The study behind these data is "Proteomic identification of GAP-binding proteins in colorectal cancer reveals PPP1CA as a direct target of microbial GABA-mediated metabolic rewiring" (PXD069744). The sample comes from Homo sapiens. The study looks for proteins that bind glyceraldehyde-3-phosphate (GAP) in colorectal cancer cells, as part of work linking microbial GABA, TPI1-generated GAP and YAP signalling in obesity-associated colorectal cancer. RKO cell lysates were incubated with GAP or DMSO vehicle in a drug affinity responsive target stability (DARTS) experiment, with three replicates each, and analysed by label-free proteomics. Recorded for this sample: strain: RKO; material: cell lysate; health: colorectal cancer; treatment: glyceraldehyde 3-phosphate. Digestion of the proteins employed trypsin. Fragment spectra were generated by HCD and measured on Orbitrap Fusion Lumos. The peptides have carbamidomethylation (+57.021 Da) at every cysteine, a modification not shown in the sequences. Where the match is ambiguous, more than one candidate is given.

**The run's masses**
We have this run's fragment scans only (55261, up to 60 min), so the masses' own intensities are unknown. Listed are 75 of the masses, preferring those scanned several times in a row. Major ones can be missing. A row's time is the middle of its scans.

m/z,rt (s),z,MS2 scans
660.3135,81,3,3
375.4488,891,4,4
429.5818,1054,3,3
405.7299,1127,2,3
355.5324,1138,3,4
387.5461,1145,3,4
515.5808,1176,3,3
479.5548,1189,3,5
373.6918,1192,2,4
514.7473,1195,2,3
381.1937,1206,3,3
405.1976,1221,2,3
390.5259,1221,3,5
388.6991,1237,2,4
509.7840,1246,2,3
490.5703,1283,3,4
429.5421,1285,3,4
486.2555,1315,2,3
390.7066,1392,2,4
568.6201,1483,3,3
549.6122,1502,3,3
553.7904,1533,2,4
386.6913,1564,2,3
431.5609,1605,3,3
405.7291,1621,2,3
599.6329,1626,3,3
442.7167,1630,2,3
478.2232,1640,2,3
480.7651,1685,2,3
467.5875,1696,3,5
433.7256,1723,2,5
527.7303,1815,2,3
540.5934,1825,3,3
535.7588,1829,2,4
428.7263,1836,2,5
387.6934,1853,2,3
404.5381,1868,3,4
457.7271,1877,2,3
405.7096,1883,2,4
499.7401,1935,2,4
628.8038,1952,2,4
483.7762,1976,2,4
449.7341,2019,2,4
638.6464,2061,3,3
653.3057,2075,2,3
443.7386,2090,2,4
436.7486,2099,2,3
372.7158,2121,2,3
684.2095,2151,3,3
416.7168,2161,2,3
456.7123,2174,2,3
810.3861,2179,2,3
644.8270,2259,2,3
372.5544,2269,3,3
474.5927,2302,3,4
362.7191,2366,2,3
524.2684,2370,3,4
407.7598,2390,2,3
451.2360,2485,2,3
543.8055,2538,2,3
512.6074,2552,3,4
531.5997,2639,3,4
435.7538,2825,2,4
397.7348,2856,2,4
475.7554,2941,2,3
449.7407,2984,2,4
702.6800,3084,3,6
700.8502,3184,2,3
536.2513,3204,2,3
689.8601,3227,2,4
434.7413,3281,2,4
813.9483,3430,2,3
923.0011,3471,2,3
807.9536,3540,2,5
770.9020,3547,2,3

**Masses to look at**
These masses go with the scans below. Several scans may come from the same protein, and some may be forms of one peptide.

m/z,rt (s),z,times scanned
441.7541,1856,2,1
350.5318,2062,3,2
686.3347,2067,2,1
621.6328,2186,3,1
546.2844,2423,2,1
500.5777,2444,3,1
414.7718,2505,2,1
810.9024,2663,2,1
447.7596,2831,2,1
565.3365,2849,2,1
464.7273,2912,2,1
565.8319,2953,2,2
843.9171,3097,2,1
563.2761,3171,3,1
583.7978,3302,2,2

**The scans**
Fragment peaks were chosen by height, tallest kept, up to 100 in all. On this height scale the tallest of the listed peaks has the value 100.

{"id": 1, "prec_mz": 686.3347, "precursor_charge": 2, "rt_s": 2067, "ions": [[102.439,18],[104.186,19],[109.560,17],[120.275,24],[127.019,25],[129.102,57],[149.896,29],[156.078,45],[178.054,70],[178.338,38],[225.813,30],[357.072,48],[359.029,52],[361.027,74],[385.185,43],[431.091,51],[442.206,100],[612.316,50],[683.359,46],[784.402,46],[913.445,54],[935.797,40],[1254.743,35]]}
Peptide call: GVSSQETAGIGASAH
Certainty: 99%
Source protein: Nicotinamide phosphoribosyltransferase (NAMPT, P43490)
Matched peaks:
129.102 a2
156.078 y1
385.185 y4
442.206 y5
612.316 y7
683.359 y8
784.402 y9
913.445 y10

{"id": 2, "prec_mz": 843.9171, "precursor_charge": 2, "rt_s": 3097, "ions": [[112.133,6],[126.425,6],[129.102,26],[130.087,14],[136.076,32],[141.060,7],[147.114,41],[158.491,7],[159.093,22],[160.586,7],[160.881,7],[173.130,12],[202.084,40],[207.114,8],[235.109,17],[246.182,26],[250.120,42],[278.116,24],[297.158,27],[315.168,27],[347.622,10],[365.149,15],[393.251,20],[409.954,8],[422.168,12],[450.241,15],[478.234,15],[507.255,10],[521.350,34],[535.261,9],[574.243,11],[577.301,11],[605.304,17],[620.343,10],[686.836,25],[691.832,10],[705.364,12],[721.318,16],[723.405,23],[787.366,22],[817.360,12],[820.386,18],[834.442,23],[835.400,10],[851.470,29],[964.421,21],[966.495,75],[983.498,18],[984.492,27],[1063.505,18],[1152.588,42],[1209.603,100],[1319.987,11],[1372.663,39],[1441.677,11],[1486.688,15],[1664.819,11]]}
Peptide call: ISNYGWDQSDKFVK
Certainty: 99%
Source protein: Calcyclin-binding protein (CACYBP, Q9HB71)
Matched peaks:
129.102 y1-H2O
130.087 y1-NH3
136.076 imm(Y)
147.114 y1
159.093 imm(W)
173.130 a2
202.084 int. SN
246.182 y2
250.120 int. NY-CO
278.116 int. NY
297.158 b3-H2O
315.168 b3
365.149 int. SNY
393.251 y3
422.168 int. SNYG
450.241 a4
478.234 b4
521.350 y4
535.261 b5
605.304 y10++
686.836 y11++
721.318 b12++
723.405 y6
787.366 y13++
834.442 y7-NH3
835.400 parent-NH3++
851.470 y7
964.421 b8
966.495 y8
1152.588 y9
1209.603 y10
1372.663 y11
1441.677 b12
1486.688 y12

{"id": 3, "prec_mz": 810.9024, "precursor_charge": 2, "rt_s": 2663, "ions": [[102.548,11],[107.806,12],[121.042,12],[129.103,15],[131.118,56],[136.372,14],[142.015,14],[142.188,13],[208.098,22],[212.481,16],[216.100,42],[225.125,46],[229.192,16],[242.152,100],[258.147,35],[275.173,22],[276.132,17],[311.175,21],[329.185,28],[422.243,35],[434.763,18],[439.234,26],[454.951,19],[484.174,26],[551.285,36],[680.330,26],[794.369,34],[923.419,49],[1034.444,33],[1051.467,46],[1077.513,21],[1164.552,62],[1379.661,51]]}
Peptide call: LQSQLQENEEFQK
Certainty: 99%
Source protein: Microtubule-actin cross-linking factor 1, isoforms 1/2/3/4/5 (MACF1, Q9UPN3)
Matched peaks:
129.103 y1-H2O
216.100 int. QS
225.125 b2-NH3
242.152 b2
258.147 y2-NH3
275.173 y2
311.175 b3-H2O
329.185 b3
422.243 y3
439.234 b4-H2O
551.285 y4
680.330 y5
794.369 y6
923.419 y7
1034.444 y8-NH3
1051.467 y8
1164.552 y9
1379.661 y11

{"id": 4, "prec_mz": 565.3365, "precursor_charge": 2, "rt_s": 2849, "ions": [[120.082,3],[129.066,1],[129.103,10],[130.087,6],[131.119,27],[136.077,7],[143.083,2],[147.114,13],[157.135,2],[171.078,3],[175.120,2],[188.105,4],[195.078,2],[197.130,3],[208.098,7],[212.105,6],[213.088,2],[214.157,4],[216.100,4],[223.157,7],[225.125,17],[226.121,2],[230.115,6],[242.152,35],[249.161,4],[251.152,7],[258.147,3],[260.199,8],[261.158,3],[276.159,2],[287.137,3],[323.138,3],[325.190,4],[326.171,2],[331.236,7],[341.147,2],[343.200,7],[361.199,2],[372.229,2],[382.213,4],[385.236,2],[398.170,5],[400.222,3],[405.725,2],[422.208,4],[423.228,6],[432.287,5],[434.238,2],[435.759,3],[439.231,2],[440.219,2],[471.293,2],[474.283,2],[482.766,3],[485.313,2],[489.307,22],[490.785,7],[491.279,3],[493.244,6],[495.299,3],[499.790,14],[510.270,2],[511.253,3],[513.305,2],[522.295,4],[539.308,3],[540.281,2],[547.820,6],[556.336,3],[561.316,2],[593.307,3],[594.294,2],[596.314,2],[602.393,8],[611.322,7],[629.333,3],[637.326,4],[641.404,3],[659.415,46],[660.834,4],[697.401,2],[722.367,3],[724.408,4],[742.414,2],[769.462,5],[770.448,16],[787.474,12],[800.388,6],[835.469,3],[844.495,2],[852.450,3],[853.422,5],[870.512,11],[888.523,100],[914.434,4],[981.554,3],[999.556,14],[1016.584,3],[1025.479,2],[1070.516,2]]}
Peptide call: LQTQGLGTALK
Certainty: 99%
Source protein: ERO1-like protein alpha (ERO1A, Q96HE7) (or a close relative)
Matched peaks:
129.103 y1-H2O
130.087 y1-NH3
147.114 y1
212.105 int. QT-H2O
214.157 a2
225.125 b2-NH3
230.115 int. QT
242.152 b2
260.199 y2
287.137 int. TQG
325.190 b3-H2O
326.171 b3-NH3
331.236 y3
343.200 b3
385.236 y8-H2O++
400.222 int. TQGL
432.287 y4
435.759 y9-H2O++
471.293 y5-H2O
489.307 y5
499.790 y10-H2O++
510.270 b5-H2O
511.253 b5-NH3
556.336 parent-H2O++
602.393 y6
641.404 y7-H2O
659.415 y7
769.462 y8-H2O
770.448 y8-NH3
787.474 y8
870.512 y9-H2O
888.523 y9
999.556 y10-NH3
1016.584 y10

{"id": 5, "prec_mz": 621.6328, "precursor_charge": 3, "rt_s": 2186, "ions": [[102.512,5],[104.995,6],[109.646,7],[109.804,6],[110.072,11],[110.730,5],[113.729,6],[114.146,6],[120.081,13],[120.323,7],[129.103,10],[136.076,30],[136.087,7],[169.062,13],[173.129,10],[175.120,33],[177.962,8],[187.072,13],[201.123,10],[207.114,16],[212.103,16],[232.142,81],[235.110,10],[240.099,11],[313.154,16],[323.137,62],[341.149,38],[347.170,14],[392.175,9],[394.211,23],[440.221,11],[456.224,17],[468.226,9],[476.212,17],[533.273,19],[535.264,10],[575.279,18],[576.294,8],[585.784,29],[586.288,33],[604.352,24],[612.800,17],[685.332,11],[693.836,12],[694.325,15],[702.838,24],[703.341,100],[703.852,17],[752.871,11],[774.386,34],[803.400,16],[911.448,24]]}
Peptide call: unidentified

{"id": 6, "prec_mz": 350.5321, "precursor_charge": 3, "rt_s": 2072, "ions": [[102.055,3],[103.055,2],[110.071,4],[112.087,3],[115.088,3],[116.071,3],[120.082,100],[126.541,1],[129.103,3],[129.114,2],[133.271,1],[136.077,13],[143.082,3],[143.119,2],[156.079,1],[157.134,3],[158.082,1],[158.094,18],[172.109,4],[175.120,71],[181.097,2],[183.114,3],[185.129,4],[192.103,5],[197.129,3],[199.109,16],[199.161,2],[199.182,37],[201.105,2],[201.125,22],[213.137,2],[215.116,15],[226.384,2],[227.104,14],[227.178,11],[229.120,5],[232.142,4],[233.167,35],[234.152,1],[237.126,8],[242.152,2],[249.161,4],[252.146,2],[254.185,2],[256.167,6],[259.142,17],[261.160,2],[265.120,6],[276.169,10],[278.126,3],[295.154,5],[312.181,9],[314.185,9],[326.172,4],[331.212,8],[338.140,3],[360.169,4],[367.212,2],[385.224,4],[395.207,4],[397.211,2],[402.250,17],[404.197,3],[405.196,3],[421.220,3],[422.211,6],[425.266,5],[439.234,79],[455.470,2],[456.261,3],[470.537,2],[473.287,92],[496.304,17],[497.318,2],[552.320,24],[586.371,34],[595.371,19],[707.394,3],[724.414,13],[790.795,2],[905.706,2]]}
Peptide call: VEPEVAIHR
Certainty: 99%
Source protein: Small ribosomal subunit protein uS10 (RPS20, P60866)
Matched peaks:
102.055 imm(E)
110.071 imm(H)
112.087 imm(R-NH3)
129.114 imm(R)
158.094 y1-NH3
175.120 y1
201.125 a2
213.137 y3++
229.120 b2
295.154 y2-NH3
312.181 y2
326.172 b3
397.211 int. PEVA
425.266 y3
496.304 y4
595.371 y5
707.394 y6-NH3
724.414 y6

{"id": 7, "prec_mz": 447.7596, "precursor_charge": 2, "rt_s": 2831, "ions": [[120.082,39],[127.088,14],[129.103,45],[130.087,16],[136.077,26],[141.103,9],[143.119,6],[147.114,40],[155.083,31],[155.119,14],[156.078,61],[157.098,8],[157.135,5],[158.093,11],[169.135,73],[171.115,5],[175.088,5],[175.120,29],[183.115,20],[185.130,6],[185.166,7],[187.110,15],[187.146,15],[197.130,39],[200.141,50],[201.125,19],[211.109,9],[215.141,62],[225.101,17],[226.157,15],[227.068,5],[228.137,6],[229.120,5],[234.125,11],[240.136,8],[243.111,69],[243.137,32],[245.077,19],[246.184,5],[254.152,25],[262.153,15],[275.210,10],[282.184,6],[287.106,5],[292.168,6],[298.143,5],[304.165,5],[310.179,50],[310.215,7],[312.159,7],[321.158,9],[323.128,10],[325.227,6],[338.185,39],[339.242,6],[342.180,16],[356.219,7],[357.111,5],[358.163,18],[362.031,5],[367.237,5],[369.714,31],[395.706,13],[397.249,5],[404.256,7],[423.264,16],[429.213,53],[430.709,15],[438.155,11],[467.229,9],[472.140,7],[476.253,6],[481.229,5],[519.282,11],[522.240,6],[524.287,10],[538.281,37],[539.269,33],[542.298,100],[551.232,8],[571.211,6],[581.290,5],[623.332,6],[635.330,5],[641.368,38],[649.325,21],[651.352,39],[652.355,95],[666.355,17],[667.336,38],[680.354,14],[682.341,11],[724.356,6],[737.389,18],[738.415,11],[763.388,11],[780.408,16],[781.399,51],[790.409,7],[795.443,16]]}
Peptide call: VGPVLSVSH
Certainty: 99%
Source protein: Uridine phosphorylase 1 (UPP1, Q16831)
Matched peaks:
129.103 a2
156.078 y1
157.098 b2
225.101 y2-H2O
226.157 a3
243.111 y2
254.152 b3
310.215 int. PVL
342.180 y3
367.237 int. GPVL
369.714 y7++
397.249 int. PVLS
429.213 y4
524.287 y5-H2O
542.298 y5
641.368 y6
738.415 y7
795.443 y8

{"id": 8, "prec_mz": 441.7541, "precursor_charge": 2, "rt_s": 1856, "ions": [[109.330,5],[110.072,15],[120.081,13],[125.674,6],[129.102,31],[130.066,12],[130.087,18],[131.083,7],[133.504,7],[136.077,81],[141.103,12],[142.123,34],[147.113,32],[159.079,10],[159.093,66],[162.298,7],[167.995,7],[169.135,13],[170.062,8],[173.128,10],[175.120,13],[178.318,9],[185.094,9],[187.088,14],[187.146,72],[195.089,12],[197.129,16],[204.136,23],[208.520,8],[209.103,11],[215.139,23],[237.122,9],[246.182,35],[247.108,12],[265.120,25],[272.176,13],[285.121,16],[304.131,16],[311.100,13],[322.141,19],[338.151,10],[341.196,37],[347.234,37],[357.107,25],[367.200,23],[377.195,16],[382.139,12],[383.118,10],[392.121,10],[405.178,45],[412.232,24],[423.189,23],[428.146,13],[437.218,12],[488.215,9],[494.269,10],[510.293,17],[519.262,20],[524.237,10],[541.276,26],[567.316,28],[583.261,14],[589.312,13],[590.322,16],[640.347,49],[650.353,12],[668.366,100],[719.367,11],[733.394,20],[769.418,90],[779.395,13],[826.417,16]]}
Peptide call: ITTGYTVK
Certainty: 99%
Source protein: Calcyclin-binding protein (CACYBP, Q9HB71)
Matched peaks:
129.102 y1-H2O
130.087 y1-NH3
136.077 imm(Y)
147.113 y1
187.146 a2
197.129 b2-H2O
215.139 b2
246.182 y2
304.131 int. TGY-H2O
322.141 int. TGY
347.234 y3
423.189 int. TTGY
510.293 y4
567.316 y5
650.353 y6-H2O
668.366 y6
769.418 y7

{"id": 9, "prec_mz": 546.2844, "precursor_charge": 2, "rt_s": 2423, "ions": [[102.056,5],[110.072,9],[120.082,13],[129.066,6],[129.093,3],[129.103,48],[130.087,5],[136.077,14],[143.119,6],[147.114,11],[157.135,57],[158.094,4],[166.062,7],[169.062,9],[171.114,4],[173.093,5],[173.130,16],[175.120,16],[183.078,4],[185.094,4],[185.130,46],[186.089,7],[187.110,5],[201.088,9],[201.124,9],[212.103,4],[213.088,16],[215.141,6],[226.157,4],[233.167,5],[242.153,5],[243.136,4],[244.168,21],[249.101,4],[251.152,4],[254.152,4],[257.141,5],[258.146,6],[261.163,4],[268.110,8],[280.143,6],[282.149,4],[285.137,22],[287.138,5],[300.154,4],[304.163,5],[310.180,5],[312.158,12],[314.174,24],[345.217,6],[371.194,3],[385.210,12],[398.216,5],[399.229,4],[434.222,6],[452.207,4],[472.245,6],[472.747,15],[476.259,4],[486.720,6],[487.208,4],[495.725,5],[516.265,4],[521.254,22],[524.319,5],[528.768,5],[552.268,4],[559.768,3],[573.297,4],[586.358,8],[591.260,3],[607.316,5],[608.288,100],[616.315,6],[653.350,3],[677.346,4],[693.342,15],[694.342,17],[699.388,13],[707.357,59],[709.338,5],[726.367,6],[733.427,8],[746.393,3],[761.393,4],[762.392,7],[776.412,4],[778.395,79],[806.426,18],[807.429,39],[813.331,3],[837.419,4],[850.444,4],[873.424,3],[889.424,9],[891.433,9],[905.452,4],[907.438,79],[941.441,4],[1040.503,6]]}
Peptide call: ALEAVSSCVR
Certainty: 99%
Source protein: Methionine--tRNA ligase, mitochondrial (MARS2, Q96GW9)
Matched peaks:
102.056 imm(E)
143.119 int. AV-CO
157.135 a2
158.094 y1-NH3
171.114 int. AV
173.093 int. EA-CO
175.120 y1
183.078 int. EA-H2O
185.130 b2
187.110 int. VS
201.088 int. EA
215.141 int. LE-CO
243.136 int. LE
258.146 int. AVS
314.174 b3
385.210 b4
434.222 y3
521.254 y4
591.260 y5-NH3
608.288 y5
707.357 y6
778.395 y7
889.424 y8-H2O
907.438 y8

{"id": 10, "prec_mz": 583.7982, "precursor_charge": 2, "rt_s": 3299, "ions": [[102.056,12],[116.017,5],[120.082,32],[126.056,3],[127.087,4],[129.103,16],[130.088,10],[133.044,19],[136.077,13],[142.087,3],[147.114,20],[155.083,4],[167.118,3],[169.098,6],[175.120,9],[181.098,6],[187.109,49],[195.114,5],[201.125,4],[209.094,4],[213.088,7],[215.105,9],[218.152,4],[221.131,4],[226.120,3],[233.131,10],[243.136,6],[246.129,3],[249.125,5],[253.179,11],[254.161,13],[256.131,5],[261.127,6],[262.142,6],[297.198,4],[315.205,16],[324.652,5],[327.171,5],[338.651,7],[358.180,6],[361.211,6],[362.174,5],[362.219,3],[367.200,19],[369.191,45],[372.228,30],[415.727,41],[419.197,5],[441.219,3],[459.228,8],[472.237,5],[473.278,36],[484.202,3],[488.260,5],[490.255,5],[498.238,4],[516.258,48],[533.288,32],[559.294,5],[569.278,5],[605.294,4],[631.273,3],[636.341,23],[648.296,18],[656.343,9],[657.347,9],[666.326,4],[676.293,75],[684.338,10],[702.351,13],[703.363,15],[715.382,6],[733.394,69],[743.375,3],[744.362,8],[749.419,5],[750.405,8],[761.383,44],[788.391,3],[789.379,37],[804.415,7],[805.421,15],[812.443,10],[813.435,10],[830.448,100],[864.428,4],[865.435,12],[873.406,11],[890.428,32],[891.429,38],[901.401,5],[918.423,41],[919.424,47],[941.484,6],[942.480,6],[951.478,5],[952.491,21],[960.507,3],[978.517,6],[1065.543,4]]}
Peptide call: VDFAKAEETR via the M+1 peak
Certainty: 70%
Not ruled out: something else, 30%
Source protein: Putative RNA-binding protein 15B (RBM15B, Q8NDT2), if the peptide is right
Matched peaks:
102.056 imm(E)
120.082 imm(F)
175.120 y1
187.109 a2
215.105 b2
362.174 b3
367.200 y6++
605.294 y5
715.382 y6-H2O
733.394 y6
743.375 b7-H2O
744.362 b7-NH3
761.383 b7
804.415 y7
805.421 y7 13C
873.406 b8-NH3
890.428 b8
891.429 b8 13C
951.478 y8

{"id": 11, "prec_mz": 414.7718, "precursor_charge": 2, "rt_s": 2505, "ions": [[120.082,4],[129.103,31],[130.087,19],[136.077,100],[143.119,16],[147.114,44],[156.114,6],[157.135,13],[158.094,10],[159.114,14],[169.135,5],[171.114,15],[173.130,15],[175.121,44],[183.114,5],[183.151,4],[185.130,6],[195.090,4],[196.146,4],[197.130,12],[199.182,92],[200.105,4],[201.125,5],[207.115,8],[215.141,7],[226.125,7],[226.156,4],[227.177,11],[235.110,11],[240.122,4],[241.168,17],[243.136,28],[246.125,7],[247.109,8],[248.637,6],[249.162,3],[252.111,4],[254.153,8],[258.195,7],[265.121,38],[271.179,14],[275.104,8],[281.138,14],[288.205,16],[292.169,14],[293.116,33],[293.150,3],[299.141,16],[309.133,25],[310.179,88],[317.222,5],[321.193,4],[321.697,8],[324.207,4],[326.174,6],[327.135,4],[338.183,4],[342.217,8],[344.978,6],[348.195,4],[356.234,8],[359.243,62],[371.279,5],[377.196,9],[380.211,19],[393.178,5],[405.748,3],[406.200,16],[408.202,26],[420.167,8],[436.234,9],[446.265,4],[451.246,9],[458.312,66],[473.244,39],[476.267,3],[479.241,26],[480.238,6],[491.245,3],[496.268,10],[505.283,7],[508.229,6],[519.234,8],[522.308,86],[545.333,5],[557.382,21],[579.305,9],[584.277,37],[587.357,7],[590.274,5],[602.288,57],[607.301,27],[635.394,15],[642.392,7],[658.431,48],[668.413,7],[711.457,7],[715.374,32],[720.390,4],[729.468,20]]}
Peptide call: GLLVSALR
Certainty: 40%
Not ruled out: GLSVLLAR, 35%; something else, 25%
More than one sequence is compatible with the scan.
Source protein: Son of sevenless homolog 2 (SOS2, Q07890), if the peptide is right
Matched peaks, assuming the first:
143.119 a2
158.094 y1-NH3
171.114 b2
175.121 y1
271.179 y2-NH3
288.205 y2
342.217 y3-NH3
359.243 y3
658.431 y6
Likely co-fragmented peptide: GGGHVAQIYAIR [z=3] - b4 309.133, b5 408.202, b6 479.241, y4 522.308, b7 607.301, y5 635.394

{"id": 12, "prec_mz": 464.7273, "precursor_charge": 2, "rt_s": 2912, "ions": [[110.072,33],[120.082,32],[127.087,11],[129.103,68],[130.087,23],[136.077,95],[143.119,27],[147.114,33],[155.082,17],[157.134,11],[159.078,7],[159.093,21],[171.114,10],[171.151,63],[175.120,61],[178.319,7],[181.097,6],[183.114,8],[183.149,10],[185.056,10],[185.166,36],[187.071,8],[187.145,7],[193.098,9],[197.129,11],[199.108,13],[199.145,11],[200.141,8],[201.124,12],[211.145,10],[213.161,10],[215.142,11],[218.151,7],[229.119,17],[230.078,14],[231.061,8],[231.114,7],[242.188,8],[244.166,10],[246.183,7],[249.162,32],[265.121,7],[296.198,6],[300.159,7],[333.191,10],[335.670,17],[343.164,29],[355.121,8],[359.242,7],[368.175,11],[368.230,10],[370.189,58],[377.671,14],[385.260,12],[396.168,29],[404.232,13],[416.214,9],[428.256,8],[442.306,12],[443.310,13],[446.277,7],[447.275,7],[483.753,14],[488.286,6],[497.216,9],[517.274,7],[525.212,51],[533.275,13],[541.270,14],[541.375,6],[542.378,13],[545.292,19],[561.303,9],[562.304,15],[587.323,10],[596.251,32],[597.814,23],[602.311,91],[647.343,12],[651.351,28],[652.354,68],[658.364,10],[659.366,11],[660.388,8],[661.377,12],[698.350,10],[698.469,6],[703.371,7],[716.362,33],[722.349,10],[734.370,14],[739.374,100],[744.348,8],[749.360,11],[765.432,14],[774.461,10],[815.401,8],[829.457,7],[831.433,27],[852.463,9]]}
Peptide call: (pyro)-QFHEAWK
Certainty: 90%
Source protein: Microtubule-actin cross-linking factor 1, isoforms 1/2/3/4/5 (MACF1, Q9UPN3)
Matched peaks:
110.072 imm(H)
120.082 imm(F)
129.103 y1-H2O
130.087 y1-NH3
147.114 y1
159.093 imm(W)
231.114 a2
333.191 y2
335.670 y5++
368.175 a3
396.168 b3
404.232 y3
497.216 a4
525.212 b4
533.275 y4
596.251 b5
Likely co-fragmented peptide: VVLDNIHGCPLR [z=3] - y1 175.120, b2 199.145, y3 385.260, y4 545.292, y5 602.311, y6 739.374

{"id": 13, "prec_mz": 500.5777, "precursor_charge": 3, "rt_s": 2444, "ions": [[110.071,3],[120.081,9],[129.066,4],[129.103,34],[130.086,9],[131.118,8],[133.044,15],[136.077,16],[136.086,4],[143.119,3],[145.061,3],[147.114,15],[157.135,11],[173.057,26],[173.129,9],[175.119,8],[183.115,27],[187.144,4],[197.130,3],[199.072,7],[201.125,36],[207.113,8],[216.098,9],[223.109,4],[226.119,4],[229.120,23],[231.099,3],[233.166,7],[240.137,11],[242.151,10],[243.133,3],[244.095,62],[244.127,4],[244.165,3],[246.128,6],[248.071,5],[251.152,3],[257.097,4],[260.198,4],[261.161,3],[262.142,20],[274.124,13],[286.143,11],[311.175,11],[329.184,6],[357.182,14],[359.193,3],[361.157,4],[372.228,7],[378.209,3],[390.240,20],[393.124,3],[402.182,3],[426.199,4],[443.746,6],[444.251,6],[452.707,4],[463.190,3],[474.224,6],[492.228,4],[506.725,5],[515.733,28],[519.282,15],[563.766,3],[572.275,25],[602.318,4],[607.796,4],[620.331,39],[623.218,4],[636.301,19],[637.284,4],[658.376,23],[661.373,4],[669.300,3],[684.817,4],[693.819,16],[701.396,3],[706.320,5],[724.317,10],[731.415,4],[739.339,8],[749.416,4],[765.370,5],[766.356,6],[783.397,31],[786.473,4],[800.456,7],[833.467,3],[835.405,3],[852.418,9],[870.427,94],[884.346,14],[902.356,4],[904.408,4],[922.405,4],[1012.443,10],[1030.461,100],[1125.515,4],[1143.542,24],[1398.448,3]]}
Peptide call: LDGALCSYTEKDK
Certainty: 99%
Source protein: Uridine phosphorylase 1 (UPP1, Q16831)
Matched peaks:
129.066 int. GA
129.103 y1-H2O
130.086 y1-NH3
133.044 imm(C(cam))
136.077 imm(Y)
145.061 int. DG-CO
147.114 y1
173.057 int. DG
201.125 a2
229.120 b2
231.099 int. TE
242.151 int. GAL
244.095 int. DGA
246.128 int. LC-CO
248.071 int. CS
262.142 y2
274.124 int. LC
286.143 b3
329.184 a4
357.182 b4
359.193 int. TEK
361.157 int. LCS
372.228 y3-H2O
390.240 y3
402.182 int. GALC
474.224 int. TEKD
506.725 y8-H2O++
515.733 y8++
519.282 y4
563.766 y9-NH3++
572.275 y9++
602.318 y5-H2O
607.796 y10++
620.331 y5
636.301 y11++
684.817 y12-H2O++
693.819 y12++
783.397 y6
852.418 y7-H2O
870.427 y7
1012.443 y8-H2O
1030.461 y8
1143.542 y9

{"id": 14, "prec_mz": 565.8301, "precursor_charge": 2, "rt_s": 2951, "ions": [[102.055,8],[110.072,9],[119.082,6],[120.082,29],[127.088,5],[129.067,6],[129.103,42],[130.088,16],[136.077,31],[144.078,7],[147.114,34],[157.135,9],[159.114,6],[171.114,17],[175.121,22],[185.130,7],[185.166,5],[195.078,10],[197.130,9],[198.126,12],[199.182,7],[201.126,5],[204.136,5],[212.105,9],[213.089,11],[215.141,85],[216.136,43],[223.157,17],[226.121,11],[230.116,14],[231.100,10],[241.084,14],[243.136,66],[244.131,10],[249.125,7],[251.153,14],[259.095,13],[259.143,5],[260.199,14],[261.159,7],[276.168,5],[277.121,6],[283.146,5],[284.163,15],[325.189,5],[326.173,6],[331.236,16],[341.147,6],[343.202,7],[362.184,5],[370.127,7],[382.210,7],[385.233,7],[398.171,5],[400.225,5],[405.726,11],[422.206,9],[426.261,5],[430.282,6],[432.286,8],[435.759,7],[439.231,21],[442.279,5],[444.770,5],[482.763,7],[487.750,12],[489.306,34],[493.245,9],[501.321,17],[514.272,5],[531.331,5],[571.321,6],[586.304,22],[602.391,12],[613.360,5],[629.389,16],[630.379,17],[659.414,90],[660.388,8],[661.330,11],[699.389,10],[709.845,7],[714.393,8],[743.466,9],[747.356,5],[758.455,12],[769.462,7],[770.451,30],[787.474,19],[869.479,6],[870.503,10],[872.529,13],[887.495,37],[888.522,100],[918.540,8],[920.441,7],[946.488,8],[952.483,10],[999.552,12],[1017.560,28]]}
Compared with scan 4, the neutral mass is about 0.99 Da heavier. The peaks in common include scan 4's y2, y3, y4, y5, y6, y7, y8 and y9. Shifted by that mass: scan 4's b2 to 243.136, y10 to 1017.560.
Peptide call: LQ(deam)TQGLGTALK
Certainty: 99%
Source protein: ERO1-like protein alpha (ERO1A, Q96HE7) (or a close relative)
Matched peaks:
129.103 y1-H2O
130.088 y1-NH3
147.114 y1
157.135 int. AL-CO
171.114 int. GL
185.130 int. AL
212.105 int. TQ-H2O
213.089 int. Q(deam)T-H2O
215.141 a2
230.116 int. TQ
231.100 int. Q(deam)T
243.136 b2
260.199 y2
326.173 b3-H2O
331.236 y3
343.202 int. LGTA
385.233 y8-H2O++
400.225 int. TQGL
432.286 y4
435.759 y9-H2O++
489.306 y5
602.391 y6
659.414 y7
769.462 y8-H2O
770.451 y8-NH3
787.474 y8
888.522 y9
999.552 y10-H2O
1017.560 y10

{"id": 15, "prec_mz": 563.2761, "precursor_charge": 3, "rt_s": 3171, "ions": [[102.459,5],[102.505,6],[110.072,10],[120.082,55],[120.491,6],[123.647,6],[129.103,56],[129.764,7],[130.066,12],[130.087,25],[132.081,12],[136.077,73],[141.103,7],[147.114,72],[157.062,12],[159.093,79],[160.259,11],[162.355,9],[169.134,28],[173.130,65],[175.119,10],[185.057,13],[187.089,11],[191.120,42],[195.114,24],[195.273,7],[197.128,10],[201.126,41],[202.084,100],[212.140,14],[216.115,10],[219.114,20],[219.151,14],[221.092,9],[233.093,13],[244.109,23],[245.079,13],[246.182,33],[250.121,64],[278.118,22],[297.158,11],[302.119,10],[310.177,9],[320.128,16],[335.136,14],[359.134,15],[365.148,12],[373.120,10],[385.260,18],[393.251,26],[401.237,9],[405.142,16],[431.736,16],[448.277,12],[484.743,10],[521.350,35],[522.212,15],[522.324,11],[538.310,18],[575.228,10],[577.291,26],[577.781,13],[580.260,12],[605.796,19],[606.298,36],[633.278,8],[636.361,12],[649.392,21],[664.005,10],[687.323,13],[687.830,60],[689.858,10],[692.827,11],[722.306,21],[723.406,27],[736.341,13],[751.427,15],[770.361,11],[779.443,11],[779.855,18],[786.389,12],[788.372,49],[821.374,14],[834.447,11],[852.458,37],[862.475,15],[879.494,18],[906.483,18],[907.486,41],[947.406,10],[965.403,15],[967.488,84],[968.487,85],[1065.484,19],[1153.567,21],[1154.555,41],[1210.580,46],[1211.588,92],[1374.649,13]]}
Against scan 2, this peptide measures about 0.99 Da heavier. Shared peaks include that scan's y1, y2, y3, y4 and y6. Shifted by that mass: scan 2's b8 to 965.403, y7 to 852.458, y8 to 967.488, y9 to 1153.567, y10 to 1210.580.
Peptide call: ISNYGWDQ(deam)SDKFVK
Certainty: 99%
Source protein: Calcyclin-binding protein (CACYBP, Q9HB71)
Matched peaks:
120.082 imm(F)
129.103 y1-H2O
130.087 y1-NH3
136.077 imm(Y)
147.114 y1
159.093 imm(W)
173.130 a2
197.128 y3++
201.126 b2
246.182 y2
297.158 b3-H2O
310.177 y5-NH3++
335.136 int. NYG
359.134 int. GWD
365.148 int. SNY
393.251 y3
521.350 y4
577.291 y9++
605.796 y10++
687.323 y11++
723.406 y6
834.447 y7-H2O
852.458 y7
947.406 b8-H2O
965.403 b8
967.488 y8
968.487 y8 13C
1153.567 y9
1210.580 y10

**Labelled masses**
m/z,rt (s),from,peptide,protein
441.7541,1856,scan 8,ITTGYTVK,CACYBP
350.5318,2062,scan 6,VEPEVAIHR,RPS20
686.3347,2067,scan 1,GVSSQETAGIGASAH,NAMPT
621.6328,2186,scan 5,no label,-
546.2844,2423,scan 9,ALEAVSSCVR,MARS2
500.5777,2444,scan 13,LDGALCSYTEKDK,UPP1
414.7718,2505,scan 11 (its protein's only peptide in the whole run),GLLVSALR (only a guess),"SOS2, if the peptide is right (rests on one peptide)"
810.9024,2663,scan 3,LQSQLQENEEFQK,MACF1
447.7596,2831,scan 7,VGPVLSVSH,UPP1
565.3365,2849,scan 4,LQTQGLGTALK,ERO1A (or a close relative)
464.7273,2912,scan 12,(pyro)-QFHEAWK,MACF1
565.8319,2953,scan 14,LQ(deam)TQGLGTALK,ERO1A (or a close relative)
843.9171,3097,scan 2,ISNYGWDQSDKFVK,CACYBP
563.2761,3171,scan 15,ISNYGWDQ(deam)SDKFVK,CACYBP
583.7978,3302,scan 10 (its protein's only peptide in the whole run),VDFAKAEETR via the M+1 peak (uncertain),"RBM15B, if the peptide is right (rests on one peptide)"

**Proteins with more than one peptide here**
- Scans 2, 8 and 15: 2 peptides of Calcyclin-binding protein (CACYBP, Q9HB71). These scans cover residues 67-88 of its 228 residues.
- Scans 3 and 12: 2 peptides of Microtubule-actin cross-linking factor 1, isoforms 1/2/3/4/5 (MACF1, Q9UPN3). These scans cover residues 4834-4846 and 6555-6561 of its 7388 residues.
- Scans 7 and 13: 2 peptides of Uridine phosphorylase 1 (UPP1, Q16831). These scans cover residues 100-108 and 220-232 of its 310 residues.